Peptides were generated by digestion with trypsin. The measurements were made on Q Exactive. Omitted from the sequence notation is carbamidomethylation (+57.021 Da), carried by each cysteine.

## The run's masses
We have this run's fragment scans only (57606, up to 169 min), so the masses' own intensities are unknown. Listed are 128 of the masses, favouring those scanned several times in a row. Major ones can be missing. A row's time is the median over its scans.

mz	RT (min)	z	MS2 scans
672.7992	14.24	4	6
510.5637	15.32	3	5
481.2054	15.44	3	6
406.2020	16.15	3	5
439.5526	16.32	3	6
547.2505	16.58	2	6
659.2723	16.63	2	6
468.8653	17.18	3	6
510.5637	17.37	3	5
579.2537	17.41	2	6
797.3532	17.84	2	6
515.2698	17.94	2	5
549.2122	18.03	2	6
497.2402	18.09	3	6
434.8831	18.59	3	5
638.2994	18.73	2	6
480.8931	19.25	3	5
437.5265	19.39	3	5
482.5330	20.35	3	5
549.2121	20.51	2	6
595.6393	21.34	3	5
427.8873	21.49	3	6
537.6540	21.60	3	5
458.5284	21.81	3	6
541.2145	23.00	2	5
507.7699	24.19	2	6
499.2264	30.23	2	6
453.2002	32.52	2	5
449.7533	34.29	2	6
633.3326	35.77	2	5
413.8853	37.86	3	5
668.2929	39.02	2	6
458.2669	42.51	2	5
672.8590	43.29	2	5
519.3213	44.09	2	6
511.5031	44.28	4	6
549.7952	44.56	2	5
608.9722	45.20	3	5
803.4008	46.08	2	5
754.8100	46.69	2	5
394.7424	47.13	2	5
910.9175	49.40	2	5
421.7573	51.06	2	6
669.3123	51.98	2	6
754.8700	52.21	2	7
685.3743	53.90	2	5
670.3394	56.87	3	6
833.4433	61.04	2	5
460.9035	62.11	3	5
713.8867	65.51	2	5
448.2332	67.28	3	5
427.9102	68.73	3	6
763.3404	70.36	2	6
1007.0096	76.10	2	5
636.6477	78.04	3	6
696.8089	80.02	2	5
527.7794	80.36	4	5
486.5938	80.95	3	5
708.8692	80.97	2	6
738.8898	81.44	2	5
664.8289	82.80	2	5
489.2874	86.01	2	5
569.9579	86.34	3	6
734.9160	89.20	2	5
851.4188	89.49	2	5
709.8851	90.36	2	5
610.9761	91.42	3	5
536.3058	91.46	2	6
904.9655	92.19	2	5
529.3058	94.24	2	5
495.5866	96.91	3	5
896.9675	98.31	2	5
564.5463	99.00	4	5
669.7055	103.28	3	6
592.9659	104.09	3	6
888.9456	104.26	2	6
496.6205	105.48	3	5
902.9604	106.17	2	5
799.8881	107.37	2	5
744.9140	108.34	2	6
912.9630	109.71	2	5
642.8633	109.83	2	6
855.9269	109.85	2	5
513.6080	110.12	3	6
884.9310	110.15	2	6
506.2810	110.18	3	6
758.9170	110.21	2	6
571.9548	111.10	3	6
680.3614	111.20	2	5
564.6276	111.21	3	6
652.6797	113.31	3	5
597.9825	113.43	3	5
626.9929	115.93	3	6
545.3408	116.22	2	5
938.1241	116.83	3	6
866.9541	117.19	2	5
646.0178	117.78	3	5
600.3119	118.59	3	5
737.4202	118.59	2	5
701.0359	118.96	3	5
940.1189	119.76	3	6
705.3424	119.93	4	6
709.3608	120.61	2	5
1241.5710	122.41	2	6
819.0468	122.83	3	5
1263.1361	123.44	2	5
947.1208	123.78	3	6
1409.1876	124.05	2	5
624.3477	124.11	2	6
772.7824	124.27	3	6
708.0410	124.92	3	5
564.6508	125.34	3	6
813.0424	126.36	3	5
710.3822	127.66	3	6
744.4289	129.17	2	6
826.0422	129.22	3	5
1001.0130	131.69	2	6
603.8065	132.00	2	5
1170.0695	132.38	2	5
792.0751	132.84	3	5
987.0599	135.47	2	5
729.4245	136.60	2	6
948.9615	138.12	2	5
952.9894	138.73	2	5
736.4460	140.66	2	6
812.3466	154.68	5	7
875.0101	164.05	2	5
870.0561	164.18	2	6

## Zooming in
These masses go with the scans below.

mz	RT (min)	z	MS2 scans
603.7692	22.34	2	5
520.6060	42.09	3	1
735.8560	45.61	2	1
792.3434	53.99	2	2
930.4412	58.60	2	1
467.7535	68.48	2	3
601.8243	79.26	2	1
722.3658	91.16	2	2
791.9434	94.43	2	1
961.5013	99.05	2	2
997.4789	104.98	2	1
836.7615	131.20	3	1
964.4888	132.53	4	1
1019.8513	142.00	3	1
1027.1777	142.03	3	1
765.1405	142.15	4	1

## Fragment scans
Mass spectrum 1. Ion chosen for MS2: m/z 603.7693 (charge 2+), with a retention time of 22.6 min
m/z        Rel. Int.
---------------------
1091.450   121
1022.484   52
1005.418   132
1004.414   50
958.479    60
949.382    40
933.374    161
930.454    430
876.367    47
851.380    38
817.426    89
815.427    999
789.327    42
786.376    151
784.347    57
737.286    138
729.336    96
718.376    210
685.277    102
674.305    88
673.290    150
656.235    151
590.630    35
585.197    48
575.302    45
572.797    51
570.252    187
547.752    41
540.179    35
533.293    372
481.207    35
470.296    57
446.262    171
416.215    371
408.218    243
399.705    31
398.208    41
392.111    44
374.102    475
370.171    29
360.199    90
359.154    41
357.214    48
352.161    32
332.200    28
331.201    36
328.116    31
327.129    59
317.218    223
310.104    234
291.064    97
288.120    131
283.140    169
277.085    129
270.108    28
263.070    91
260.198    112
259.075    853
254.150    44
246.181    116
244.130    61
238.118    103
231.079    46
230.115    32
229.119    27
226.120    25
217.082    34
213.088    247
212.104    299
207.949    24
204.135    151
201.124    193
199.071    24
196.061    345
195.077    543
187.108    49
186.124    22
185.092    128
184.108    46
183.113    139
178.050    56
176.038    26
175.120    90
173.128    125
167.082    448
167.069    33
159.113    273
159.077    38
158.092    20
Peptide: LSAGSDEEPDGK selected as M+2 (prob. 0.90)
What each peak is: {"a2": 173.128, "b2-H2O": 183.113, "y2-H2O": 186.124, "y2-NH3": 187.108, "b2": 201.124, "y2": 204.135, "b3-H2O": 254.150, "b5-H2O": 398.208, "b5": 416.215, "y6": 674.305, "b8": 789.327, "y8": 876.367, "y9": 933.374, "y10": 1004.414, "y10 M+1": 1005.418, "y11": 1091.450}

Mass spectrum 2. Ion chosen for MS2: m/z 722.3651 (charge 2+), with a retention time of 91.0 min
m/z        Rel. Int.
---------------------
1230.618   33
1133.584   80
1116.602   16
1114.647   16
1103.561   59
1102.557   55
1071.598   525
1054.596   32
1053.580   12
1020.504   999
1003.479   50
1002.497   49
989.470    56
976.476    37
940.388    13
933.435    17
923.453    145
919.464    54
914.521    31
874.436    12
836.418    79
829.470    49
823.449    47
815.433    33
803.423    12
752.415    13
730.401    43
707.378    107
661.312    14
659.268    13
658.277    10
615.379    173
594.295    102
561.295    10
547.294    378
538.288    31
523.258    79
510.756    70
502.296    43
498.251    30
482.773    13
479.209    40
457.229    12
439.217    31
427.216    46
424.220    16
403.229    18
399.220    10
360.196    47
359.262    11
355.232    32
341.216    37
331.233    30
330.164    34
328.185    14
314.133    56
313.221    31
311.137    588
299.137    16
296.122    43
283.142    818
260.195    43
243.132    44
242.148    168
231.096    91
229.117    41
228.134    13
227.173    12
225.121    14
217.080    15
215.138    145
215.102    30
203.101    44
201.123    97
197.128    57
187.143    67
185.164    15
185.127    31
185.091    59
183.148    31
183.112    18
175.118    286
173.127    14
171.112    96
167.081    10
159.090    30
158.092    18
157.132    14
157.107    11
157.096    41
Peptide: FYIPSELAYGQR (prob. 0.99)
What each peak is: {"PS-CO internal": 157.096, "y1-H2O": 157.107, "LA-CO internal": 157.132, "y1-NH3": 158.092, "PS-H2O internal": 167.081, "y1": 175.118, "PS internal": 185.091, "LA internal": 185.127, "EL-CO internal": 215.138, "SE internal": 217.080, "EL-H2O internal": 225.121, "EL internal": 243.132, "a2": 283.142, "PSE-H2O internal": 296.122, "b2": 311.137, "PSE internal": 314.133, "SEL internal": 330.164, "y3": 360.196, "b3": 424.220, "IPSE internal": 427.216, "PSELA internal": 498.251, "y9 2+": 510.756, "y4": 523.258, "y5": 594.295, "PSELAY internal": 661.312, "y6": 707.378, "y7": 836.418, "y8": 923.453, "y9-H2O": 1002.497, "y9-NH3": 1003.479, "y9": 1020.504, "y10": 1133.584}

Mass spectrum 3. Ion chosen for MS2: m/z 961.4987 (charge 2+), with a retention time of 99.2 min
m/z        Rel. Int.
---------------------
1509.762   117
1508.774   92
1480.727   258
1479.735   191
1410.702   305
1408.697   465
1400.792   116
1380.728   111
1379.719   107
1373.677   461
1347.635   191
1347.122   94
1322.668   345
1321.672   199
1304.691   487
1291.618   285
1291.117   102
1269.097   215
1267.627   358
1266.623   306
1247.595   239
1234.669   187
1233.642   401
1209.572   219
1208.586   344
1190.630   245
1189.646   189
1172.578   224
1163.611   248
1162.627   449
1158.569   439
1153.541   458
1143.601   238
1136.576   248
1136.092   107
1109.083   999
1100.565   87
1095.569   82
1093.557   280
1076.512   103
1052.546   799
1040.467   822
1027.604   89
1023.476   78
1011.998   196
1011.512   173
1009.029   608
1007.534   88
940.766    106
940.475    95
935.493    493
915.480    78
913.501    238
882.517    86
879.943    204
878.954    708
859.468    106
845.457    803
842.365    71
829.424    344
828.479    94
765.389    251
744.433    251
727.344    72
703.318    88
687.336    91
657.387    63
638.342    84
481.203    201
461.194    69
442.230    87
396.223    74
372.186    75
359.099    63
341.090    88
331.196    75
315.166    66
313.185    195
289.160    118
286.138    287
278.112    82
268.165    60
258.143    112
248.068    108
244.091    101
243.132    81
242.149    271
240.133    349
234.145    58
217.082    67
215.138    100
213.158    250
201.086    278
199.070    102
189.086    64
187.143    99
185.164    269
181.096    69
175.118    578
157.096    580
Peptide: EAIQASLDSFDSGVNVIR selected as M+1 (prob. 0.90)
What each peak is: {"y1": 175.118, "b2": 201.086, "b4": 442.230, "y7": 744.433, "y8": 859.468, "y10": 1093.557, "y11": 1208.586, "y12": 1321.672, "y12 M+1": 1322.668, "y13": 1408.697, "y14": 1479.735, "y14 M+1": 1480.727}

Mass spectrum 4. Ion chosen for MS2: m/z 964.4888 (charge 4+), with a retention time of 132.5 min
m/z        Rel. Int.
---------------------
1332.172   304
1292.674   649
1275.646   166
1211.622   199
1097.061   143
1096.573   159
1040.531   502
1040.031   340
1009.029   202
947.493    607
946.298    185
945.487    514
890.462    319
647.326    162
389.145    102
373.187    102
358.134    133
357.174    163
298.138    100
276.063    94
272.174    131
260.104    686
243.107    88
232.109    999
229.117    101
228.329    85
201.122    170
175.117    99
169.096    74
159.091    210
Peptide: CVLDCITSLQN(+0.98)GADLLWIETEKPHIGQIAGMVNR selected as M+2 (prob. 0.60) / CVLDCITSLQNGADLLWIETEKPHIGQIAGMVNR selected as M+3 (prob. 0.30)
The extra dalton could be deamidation or an isotope peak.
What each peak is (top candidate): {"Imm-W": 159.091, "y1": 175.117, "SL internal": 201.122, "LD internal": 229.117, "a2": 232.109, "b2": 260.104, "DC internal": 276.063, "LQN(+0.98) internal": 357.174, "b3": 373.187, "LDC internal": 389.145, "y6": 647.326, "y16 2+": 890.462, "y9": 945.487, "y18 2+": 1040.031, "y18 2+ M+1": 1040.531, "y19 2+": 1096.573, "y12-NH3": 1275.646, "y12": 1292.674, "y24 2+": 1332.172}

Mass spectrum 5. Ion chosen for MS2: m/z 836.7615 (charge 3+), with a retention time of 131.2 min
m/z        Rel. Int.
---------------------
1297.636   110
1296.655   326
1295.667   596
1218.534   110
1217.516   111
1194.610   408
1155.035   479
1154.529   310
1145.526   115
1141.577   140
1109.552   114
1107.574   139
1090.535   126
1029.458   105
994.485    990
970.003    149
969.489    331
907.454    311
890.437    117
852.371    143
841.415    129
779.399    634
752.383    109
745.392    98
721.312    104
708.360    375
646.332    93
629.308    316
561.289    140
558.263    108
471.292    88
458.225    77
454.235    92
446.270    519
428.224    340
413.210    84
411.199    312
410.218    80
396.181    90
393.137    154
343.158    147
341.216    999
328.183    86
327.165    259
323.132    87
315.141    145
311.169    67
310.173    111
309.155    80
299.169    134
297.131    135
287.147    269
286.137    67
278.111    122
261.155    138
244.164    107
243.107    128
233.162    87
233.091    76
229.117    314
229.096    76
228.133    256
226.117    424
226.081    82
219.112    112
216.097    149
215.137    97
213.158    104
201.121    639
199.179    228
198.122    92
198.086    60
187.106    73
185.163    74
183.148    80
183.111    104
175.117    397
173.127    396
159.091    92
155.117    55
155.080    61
Peptide: QWLFAVQNPQTSLSQAFDSAIR selected as M+1 (prob. 0.98)
What each peak is: {"Imm-W": 159.091, "SL-CO internal": 173.127, "y1": 175.117, "SL-H2O internal": 183.111, "SQ-H2O internal": 198.086, "PQ-CO internal": 198.122, "SL internal": 201.121, "SQ internal": 216.097, "FA internal": 219.112, "PQ internal": 226.117, "VQ internal": 228.133, "LF-CO internal": 233.162, "QN internal": 243.107, "LF internal": 261.155, "a2": 287.147, "b2-H2O": 297.131, "AVQ internal": 299.169, "PQT-H2O internal": 309.155, "b2": 315.141, "PQT internal": 327.165, "b3-H2O": 410.218, "b3-NH3": 411.199, "AVQN internal": 413.210, "b3": 428.224, "y4": 446.270, "y8 2+": 454.235, "b4-NH3": 558.263, "y5": 561.289, "b5-NH3": 629.308, "b5": 646.332, "y6": 708.360, "b6": 745.392, "y14-NH3 2+": 752.383, "y7": 779.399, "y8-NH3": 890.437, "y8": 907.454, "b8-H2O": 969.489, "y9": 994.485, "y10-NH3": 1090.535, "y10": 1107.574, "y11": 1194.610, "y12": 1295.667, "b11-NH3": 1296.655}

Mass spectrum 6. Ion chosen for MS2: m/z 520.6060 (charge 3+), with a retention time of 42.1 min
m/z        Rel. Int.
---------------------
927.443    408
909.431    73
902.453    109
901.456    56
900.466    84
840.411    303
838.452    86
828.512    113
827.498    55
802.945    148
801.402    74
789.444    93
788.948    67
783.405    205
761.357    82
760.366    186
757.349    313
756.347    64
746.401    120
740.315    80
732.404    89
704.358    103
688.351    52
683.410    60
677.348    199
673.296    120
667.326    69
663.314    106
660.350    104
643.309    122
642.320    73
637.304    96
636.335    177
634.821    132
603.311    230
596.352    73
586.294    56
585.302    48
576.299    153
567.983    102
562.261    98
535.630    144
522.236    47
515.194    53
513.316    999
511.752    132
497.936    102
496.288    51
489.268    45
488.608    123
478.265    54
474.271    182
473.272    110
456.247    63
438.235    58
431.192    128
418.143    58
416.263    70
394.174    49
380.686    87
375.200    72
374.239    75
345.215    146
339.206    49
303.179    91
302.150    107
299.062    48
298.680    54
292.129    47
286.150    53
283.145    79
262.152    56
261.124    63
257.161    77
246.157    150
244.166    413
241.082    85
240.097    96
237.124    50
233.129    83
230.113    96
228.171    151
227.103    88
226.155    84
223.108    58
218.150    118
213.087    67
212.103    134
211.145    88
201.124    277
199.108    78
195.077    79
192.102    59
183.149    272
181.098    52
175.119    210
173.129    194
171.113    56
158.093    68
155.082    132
Peptide: VKPGFEGGQM(+15.99)PLQR (prob. 0.98)
What each peak is: {"y1-NH3": 158.093, "y1": 175.119, "b2-NH3": 211.145, "b2": 228.171, "y4 2+": 257.161, "y2-NH3": 286.150, "y2": 303.179, "y3": 416.263, "y4-NH3": 496.288, "y4": 513.316, "y5-CH4SO": 596.352, "y5": 660.350, "y8-CH4SO": 838.452, "b9": 900.466, "y8": 902.453}

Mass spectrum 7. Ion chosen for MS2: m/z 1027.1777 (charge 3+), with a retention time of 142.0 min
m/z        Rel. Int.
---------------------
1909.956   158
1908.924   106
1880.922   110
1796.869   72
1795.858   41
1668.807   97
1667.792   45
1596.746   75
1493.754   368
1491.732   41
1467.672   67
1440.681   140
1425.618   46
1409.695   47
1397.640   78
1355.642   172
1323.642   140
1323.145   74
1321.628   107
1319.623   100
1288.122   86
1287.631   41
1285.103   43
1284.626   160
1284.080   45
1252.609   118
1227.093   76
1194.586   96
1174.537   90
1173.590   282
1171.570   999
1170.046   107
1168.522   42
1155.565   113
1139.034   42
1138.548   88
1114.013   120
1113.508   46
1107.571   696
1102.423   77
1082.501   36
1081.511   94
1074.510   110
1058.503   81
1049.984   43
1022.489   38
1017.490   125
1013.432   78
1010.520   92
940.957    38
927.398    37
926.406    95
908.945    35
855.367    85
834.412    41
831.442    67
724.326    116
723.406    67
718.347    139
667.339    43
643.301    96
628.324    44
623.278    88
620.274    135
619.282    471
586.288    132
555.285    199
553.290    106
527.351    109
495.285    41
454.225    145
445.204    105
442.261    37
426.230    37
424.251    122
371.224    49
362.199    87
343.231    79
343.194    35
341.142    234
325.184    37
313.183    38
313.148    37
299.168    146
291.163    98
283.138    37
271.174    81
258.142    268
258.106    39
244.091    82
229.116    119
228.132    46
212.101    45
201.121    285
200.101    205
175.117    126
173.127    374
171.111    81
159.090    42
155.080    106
Peptide: no peptide assigned

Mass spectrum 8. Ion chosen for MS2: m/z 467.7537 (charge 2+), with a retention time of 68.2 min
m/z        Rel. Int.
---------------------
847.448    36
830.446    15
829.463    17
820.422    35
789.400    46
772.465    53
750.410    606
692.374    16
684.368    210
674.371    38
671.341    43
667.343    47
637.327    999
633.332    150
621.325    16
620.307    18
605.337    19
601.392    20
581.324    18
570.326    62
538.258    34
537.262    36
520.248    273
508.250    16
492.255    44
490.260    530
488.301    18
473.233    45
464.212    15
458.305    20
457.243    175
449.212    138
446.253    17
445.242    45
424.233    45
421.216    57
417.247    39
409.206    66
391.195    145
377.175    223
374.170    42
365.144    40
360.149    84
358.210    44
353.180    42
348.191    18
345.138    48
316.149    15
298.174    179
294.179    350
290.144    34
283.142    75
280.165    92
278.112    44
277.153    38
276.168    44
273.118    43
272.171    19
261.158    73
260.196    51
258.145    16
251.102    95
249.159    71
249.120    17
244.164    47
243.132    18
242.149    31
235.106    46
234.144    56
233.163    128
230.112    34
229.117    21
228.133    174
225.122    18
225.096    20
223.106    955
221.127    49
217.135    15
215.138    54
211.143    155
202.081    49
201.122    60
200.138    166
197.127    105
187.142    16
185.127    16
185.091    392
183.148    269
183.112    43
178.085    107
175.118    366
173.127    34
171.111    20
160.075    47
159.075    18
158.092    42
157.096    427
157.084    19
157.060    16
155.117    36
Peptide: SPLFLSDR (prob. 0.99)
What each peak is: {"a2": 157.096, "y1-NH3": 158.092, "LS-CO internal": 173.127, "y1": 175.118, "LS-H2O internal": 183.112, "PL-CO internal": 183.148, "b2": 185.091, "LS internal": 201.122, "PL internal": 211.143, "LF-CO internal": 233.163, "LF internal": 261.158, "y2-NH3": 273.118, "b3-H2O": 280.165, "y2": 290.144, "b3": 298.174, "LSD internal": 316.149, "FLS internal": 348.191, "PLF internal": 358.210, "y3-NH3": 360.149, "y3": 377.175, "a4": 417.247, "y7 2+": 424.233, "b4": 445.242, "y4-NH3": 473.233, "y4": 490.260, "y5": 637.327, "y6": 750.410}

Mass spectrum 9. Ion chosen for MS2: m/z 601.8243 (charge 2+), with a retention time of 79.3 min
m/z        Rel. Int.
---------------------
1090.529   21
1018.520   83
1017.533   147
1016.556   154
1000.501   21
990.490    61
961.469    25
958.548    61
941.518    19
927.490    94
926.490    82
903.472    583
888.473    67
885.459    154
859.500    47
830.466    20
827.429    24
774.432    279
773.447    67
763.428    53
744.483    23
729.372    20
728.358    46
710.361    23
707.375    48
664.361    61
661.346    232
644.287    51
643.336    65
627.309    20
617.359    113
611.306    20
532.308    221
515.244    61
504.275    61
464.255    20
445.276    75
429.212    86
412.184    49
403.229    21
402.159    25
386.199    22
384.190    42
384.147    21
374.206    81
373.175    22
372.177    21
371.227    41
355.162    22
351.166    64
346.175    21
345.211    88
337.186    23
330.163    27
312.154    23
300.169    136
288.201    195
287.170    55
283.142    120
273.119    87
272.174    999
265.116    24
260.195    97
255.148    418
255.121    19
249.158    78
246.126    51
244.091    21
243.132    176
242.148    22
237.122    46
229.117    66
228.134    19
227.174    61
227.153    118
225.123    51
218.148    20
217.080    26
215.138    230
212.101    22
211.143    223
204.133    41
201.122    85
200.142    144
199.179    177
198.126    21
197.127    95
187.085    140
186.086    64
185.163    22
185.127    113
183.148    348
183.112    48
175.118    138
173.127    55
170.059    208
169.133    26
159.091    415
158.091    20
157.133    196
Peptide: ALEDGVLTDIR selected as M+1 (prob. 0.90)
What each peak is: {"a2": 157.133, "y1-NH3": 158.091, "y1": 175.118, "b2": 185.127, "y2": 288.201, "y3-NH3": 386.199, "y3": 403.229, "y4": 504.275, "y5": 617.359, "y7": 773.447, "y8": 888.473}

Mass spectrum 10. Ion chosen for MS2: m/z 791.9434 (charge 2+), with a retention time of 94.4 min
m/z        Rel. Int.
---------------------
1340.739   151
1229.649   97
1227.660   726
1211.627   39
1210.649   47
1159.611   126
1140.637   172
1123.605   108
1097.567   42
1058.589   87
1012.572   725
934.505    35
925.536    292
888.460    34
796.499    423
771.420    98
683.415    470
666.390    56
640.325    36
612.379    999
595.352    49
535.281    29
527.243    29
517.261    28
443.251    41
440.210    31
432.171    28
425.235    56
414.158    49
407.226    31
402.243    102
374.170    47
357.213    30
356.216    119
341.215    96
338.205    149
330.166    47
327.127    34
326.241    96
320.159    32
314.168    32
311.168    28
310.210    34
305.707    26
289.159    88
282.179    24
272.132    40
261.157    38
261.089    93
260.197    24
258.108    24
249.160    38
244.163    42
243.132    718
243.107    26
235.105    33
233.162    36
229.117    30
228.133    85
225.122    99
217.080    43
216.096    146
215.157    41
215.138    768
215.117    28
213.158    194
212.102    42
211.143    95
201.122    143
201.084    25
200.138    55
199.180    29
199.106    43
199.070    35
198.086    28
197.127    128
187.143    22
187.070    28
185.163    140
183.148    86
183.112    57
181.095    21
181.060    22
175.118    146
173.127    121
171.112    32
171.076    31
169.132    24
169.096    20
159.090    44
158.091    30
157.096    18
Peptide: EIISQSELAPILNR (prob. 0.99)
What each peak is: {"y1-NH3": 158.091, "AP internal": 169.096, "IS-CO internal": 173.127, "y1": 175.118, "IS-H2O internal": 183.112, "PI-CO internal": 183.148, "SQ-H2O internal": 198.086, "SE-H2O internal": 199.070, "LN-CO internal": 200.138, "IS internal": 201.122, "PI internal": 211.143, "a2": 215.138, "SQ internal": 216.096, "SE internal": 217.080, "b2-H2O": 225.122, "LN internal": 228.133, "b2": 243.132, "y2-NH3": 272.132, "LAP internal": 282.179, "y2": 289.159, "ELA internal": 314.168, "SEL internal": 330.166, "b3-H2O": 338.205, "ILN internal": 341.215, "b3": 356.216, "y3": 402.243, "b4-H2O": 425.235, "SQSE internal": 432.171, "b4": 443.251, "y5-NH3": 595.352, "y5": 612.379, "b6-H2O": 640.325, "y6-NH3": 666.390, "y6": 683.415, "y7": 796.499, "y8": 925.536, "y9": 1012.572, "y10-NH3": 1123.605, "y10": 1140.637, "y11": 1227.660, "y12": 1340.739}

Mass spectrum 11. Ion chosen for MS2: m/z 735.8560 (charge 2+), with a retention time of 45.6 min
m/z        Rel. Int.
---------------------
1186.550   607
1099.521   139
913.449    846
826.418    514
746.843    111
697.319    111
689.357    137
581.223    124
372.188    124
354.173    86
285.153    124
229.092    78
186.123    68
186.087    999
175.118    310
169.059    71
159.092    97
Peptide: ANVSWSHTEGNIR (prob. 0.99)
What each peak is: {"Imm-W": 159.092, "b2-NH3": 169.059, "y1": 175.118, "b2": 186.087, "b3": 285.153, "b4-H2O": 354.173, "b4": 372.188, "y6": 689.357, "y7": 826.418, "y8": 913.449, "y9": 1099.521, "y10": 1186.550}

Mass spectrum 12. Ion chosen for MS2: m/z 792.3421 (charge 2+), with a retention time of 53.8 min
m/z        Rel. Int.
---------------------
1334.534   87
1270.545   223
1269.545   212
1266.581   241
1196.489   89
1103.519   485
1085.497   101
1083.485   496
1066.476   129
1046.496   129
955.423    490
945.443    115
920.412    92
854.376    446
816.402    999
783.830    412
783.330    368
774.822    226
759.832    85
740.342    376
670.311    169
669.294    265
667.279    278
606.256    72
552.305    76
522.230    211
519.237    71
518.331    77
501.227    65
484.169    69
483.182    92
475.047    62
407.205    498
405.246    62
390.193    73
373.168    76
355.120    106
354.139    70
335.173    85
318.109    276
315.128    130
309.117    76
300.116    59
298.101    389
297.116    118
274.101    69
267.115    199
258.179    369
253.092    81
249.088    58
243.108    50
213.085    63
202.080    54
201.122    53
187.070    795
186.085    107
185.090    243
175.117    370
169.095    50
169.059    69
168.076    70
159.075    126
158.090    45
Peptide: QGEGEQTNAFDTMR (prob. 0.99)
What each peak is: {"a2": 158.090, "GE-CO internal": 159.075, "b2-H2O": 168.076, "b2-NH3": 169.059, "y1": 175.117, "b2": 186.085, "GE internal": 187.070, "b3-H2O": 297.116, "b3-NH3": 298.101, "b3": 315.128, "b4-H2O": 354.139, "b4-NH3": 355.120, "y3": 407.205, "b5-H2O": 483.182, "y4": 522.230, "y5": 669.294, "y6": 740.342, "prec-H2O 2+": 783.330, "prec-NH3 2+": 783.830, "y7": 854.376, "y8": 955.423, "y9": 1083.485, "y11": 1269.545, "y11 M+1": 1270.545}

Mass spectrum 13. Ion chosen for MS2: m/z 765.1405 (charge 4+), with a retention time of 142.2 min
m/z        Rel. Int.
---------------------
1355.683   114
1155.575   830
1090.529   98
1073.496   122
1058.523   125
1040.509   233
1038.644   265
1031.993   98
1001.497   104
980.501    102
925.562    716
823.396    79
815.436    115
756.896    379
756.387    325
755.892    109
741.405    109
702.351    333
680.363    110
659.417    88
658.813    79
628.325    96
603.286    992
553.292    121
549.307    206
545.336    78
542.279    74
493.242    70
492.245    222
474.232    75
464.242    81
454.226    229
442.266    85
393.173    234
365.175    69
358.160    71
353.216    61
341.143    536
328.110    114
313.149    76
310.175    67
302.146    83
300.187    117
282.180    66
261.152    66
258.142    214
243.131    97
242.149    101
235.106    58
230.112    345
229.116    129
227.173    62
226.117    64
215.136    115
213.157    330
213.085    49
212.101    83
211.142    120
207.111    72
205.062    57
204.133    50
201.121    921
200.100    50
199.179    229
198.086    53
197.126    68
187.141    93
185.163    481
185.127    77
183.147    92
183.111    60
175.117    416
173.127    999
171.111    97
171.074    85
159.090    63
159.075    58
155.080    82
Peptide: TVGLAADLLQSM(+15.99)GMSVAQLPGGEIVPAMER (prob. 0.45) / TVGLAADLLQSMGM(+15.99)SVAQLPGGEIVPAMER (prob. 0.40)
Too few site-determining ions to place the modification firmly.
What each peak is (top candidate): {"PG internal": 155.080, "GL internal": 171.111, "a2": 173.127, "y1": 175.117, "b2-H2O": 183.111, "LP-CO internal": 183.147, "LA internal": 185.127, "IV-CO internal": 185.163, "VP internal": 197.126, "LL-CO internal": 199.179, "AQ internal": 200.100, "b2": 201.121, "M(+15.99)G internal": 205.062, "LP internal": 211.142, "PGG internal": 212.101, "IV internal": 213.157, "EI-CO internal": 215.136, "LL internal": 227.173, "DL internal": 229.116, "LQ internal": 242.149, "EI internal": 243.131, "b3": 258.142, "y5 2+": 302.146, "PGGE internal": 341.143, "b4-H2O": 353.216, "b5": 442.266, "PGGEI internal": 454.226, "y9-H2O 2+": 492.245, "PGGEIV internal": 553.292, "y5": 603.286, "b7": 628.325, "y6": 702.351, "b8": 741.405, "y7": 815.436, "y9": 1001.497, "y10-H2O": 1040.509, "y10": 1058.523, "y11": 1155.575}

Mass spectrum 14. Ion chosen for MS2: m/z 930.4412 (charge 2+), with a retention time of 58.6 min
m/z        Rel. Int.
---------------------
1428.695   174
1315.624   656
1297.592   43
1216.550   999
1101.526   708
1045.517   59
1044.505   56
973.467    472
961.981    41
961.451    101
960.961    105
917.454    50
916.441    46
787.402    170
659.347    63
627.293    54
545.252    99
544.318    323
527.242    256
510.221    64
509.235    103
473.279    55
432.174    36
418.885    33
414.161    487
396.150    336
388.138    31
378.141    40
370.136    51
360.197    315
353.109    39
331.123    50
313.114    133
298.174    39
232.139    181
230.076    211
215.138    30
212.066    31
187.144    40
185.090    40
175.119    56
Peptide: DNTTLVDGAGEQDAIQGR (prob. 0.99)
What each peak is: {"y1": 175.119, "TL-CO internal": 187.144, "b2-H2O": 212.066, "TL internal": 215.138, "b2": 230.076, "y2": 232.139, "b3-H2O": 313.114, "b3": 331.123, "y3": 360.197, "b4-H2O": 414.161, "b4": 432.174, "y4": 473.279, "b5-H2O": 527.242, "y5": 544.318, "b5": 545.252, "b6-NH3": 627.293, "y6": 659.347, "y7": 787.402, "y8": 916.441, "y9": 973.467, "y10": 1044.505, "y10 M+1": 1045.517, "y11": 1101.526, "y12": 1216.550, "y13-H2O": 1297.592, "y13": 1315.624, "y14": 1428.695}

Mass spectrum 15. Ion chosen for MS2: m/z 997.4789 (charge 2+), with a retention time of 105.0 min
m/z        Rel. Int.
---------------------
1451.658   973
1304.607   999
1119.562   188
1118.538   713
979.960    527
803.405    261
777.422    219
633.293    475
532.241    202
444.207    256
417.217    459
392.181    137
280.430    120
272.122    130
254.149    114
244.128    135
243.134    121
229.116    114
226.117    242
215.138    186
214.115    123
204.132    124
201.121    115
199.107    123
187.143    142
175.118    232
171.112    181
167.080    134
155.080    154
Peptide: ATAAEVFGESLDAVTDNQR (prob. 0.99)
What each peak is: {"b2-H2O": 155.080, "AV internal": 171.112, "y1": 175.118, "SL internal": 201.121, "b3-H2O": 226.117, "EV internal": 229.116, "b3": 244.128, "AAE internal": 272.122, "y3": 417.217, "b5": 444.207, "y4": 532.241, "y5": 633.293, "y7": 803.405, "y10": 1118.538, "y12": 1304.607, "y13": 1451.658}

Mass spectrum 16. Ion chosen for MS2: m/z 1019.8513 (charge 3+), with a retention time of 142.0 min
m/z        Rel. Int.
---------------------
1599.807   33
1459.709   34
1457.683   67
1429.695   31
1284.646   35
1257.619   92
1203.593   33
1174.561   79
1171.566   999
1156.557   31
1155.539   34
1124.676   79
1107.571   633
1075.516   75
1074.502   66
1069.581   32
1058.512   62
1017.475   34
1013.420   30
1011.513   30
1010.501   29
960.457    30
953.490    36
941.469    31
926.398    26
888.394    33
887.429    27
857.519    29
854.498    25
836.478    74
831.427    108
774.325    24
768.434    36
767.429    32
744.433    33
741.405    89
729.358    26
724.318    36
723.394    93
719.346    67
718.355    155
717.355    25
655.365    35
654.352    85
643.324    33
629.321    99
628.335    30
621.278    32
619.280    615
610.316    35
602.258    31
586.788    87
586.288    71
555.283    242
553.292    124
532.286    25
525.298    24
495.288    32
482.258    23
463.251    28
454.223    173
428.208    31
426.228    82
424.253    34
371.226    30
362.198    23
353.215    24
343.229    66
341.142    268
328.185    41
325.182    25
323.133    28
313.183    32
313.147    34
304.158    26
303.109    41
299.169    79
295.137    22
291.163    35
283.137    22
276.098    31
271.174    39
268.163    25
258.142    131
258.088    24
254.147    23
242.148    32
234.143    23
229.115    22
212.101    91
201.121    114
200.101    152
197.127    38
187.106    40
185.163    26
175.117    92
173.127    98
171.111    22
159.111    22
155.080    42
Peptide: TVGLAADLLQSMGMSVAQLPGGEIVPAM(+15.99)ER (prob. 0.90)
What each peak is: {"PG internal": 155.080, "SV-CO internal": 159.111, "GL internal": 171.111, "a2": 173.127, "y1": 175.117, "SV internal": 187.106, "VP internal": 197.127, "AQ internal": 200.101, "b2": 201.121, "PGG internal": 212.101, "DL internal": 229.115, "LQ internal": 242.148, "SMG-H2O internal": 258.088, "b3": 258.142, "LPG internal": 268.163, "SMG internal": 276.098, "VAQ internal": 299.169, "y2": 304.158, "AQL internal": 313.183, "LPGG internal": 325.182, "PGGE internal": 341.142, "a4": 343.229, "b4-H2O": 353.215, "b4": 371.226, "b5-H2O": 424.253, "PGGEI internal": 454.223, "b6-H2O": 495.288, "PGGEIV internal": 553.292, "y5-CH4SO": 555.283, "y11 2+": 586.288, "y11 2+ M+1": 586.788, "y5-NH3": 602.258, "b7-H2O": 610.316, "y5": 619.280, "y6-CH4SO": 654.352, "y6": 718.355, "b8-H2O": 723.394, "b8": 741.405, "y7-CH4SO": 767.429, "y7": 831.427, "b9-H2O": 836.478, "b9": 854.498, "y9-CH4SO": 953.490, "b11": 1069.581, "y10": 1074.502, "y11-CH4SO": 1107.571, "y11": 1171.566, "y12": 1284.646, "b15-H2O": 1457.683}

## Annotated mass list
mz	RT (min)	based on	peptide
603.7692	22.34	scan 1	LSAGSDEEPDGK selected as M+2
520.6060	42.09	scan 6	VKPGFEGGQM(+15.99)PLQR
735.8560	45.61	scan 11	ANVSWSHTEGNIR
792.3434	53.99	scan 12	QGEGEQTNAFDTMR
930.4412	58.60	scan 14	DNTTLVDGAGEQDAIQGR
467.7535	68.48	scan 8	SPLFLSDR
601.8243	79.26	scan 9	ALEDGVLTDIR selected as M+1
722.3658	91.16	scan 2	FYIPSELAYGQR
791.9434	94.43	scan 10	EIISQSELAPILNR
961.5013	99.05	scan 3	EAIQASLDSFDSGVNVIR selected as M+1
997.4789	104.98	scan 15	ATAAEVFGESLDAVTDNQR
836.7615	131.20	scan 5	QWLFAVQNPQTSLSQAFDSAIR selected as M+1
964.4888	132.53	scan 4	CVLDCITSLQN(+0.98)GADLLWIETEKPHIGQIAGMVNR selected as M+2 (uncertain)
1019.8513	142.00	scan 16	TVGLAADLLQSMGMSVAQLPGGEIVPAM(+15.99)ER
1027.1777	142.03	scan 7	unlabelled
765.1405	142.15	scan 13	TVGLAADLLQSM(+15.99)GMSVAQLPGGEIVPAMER (site uncertain)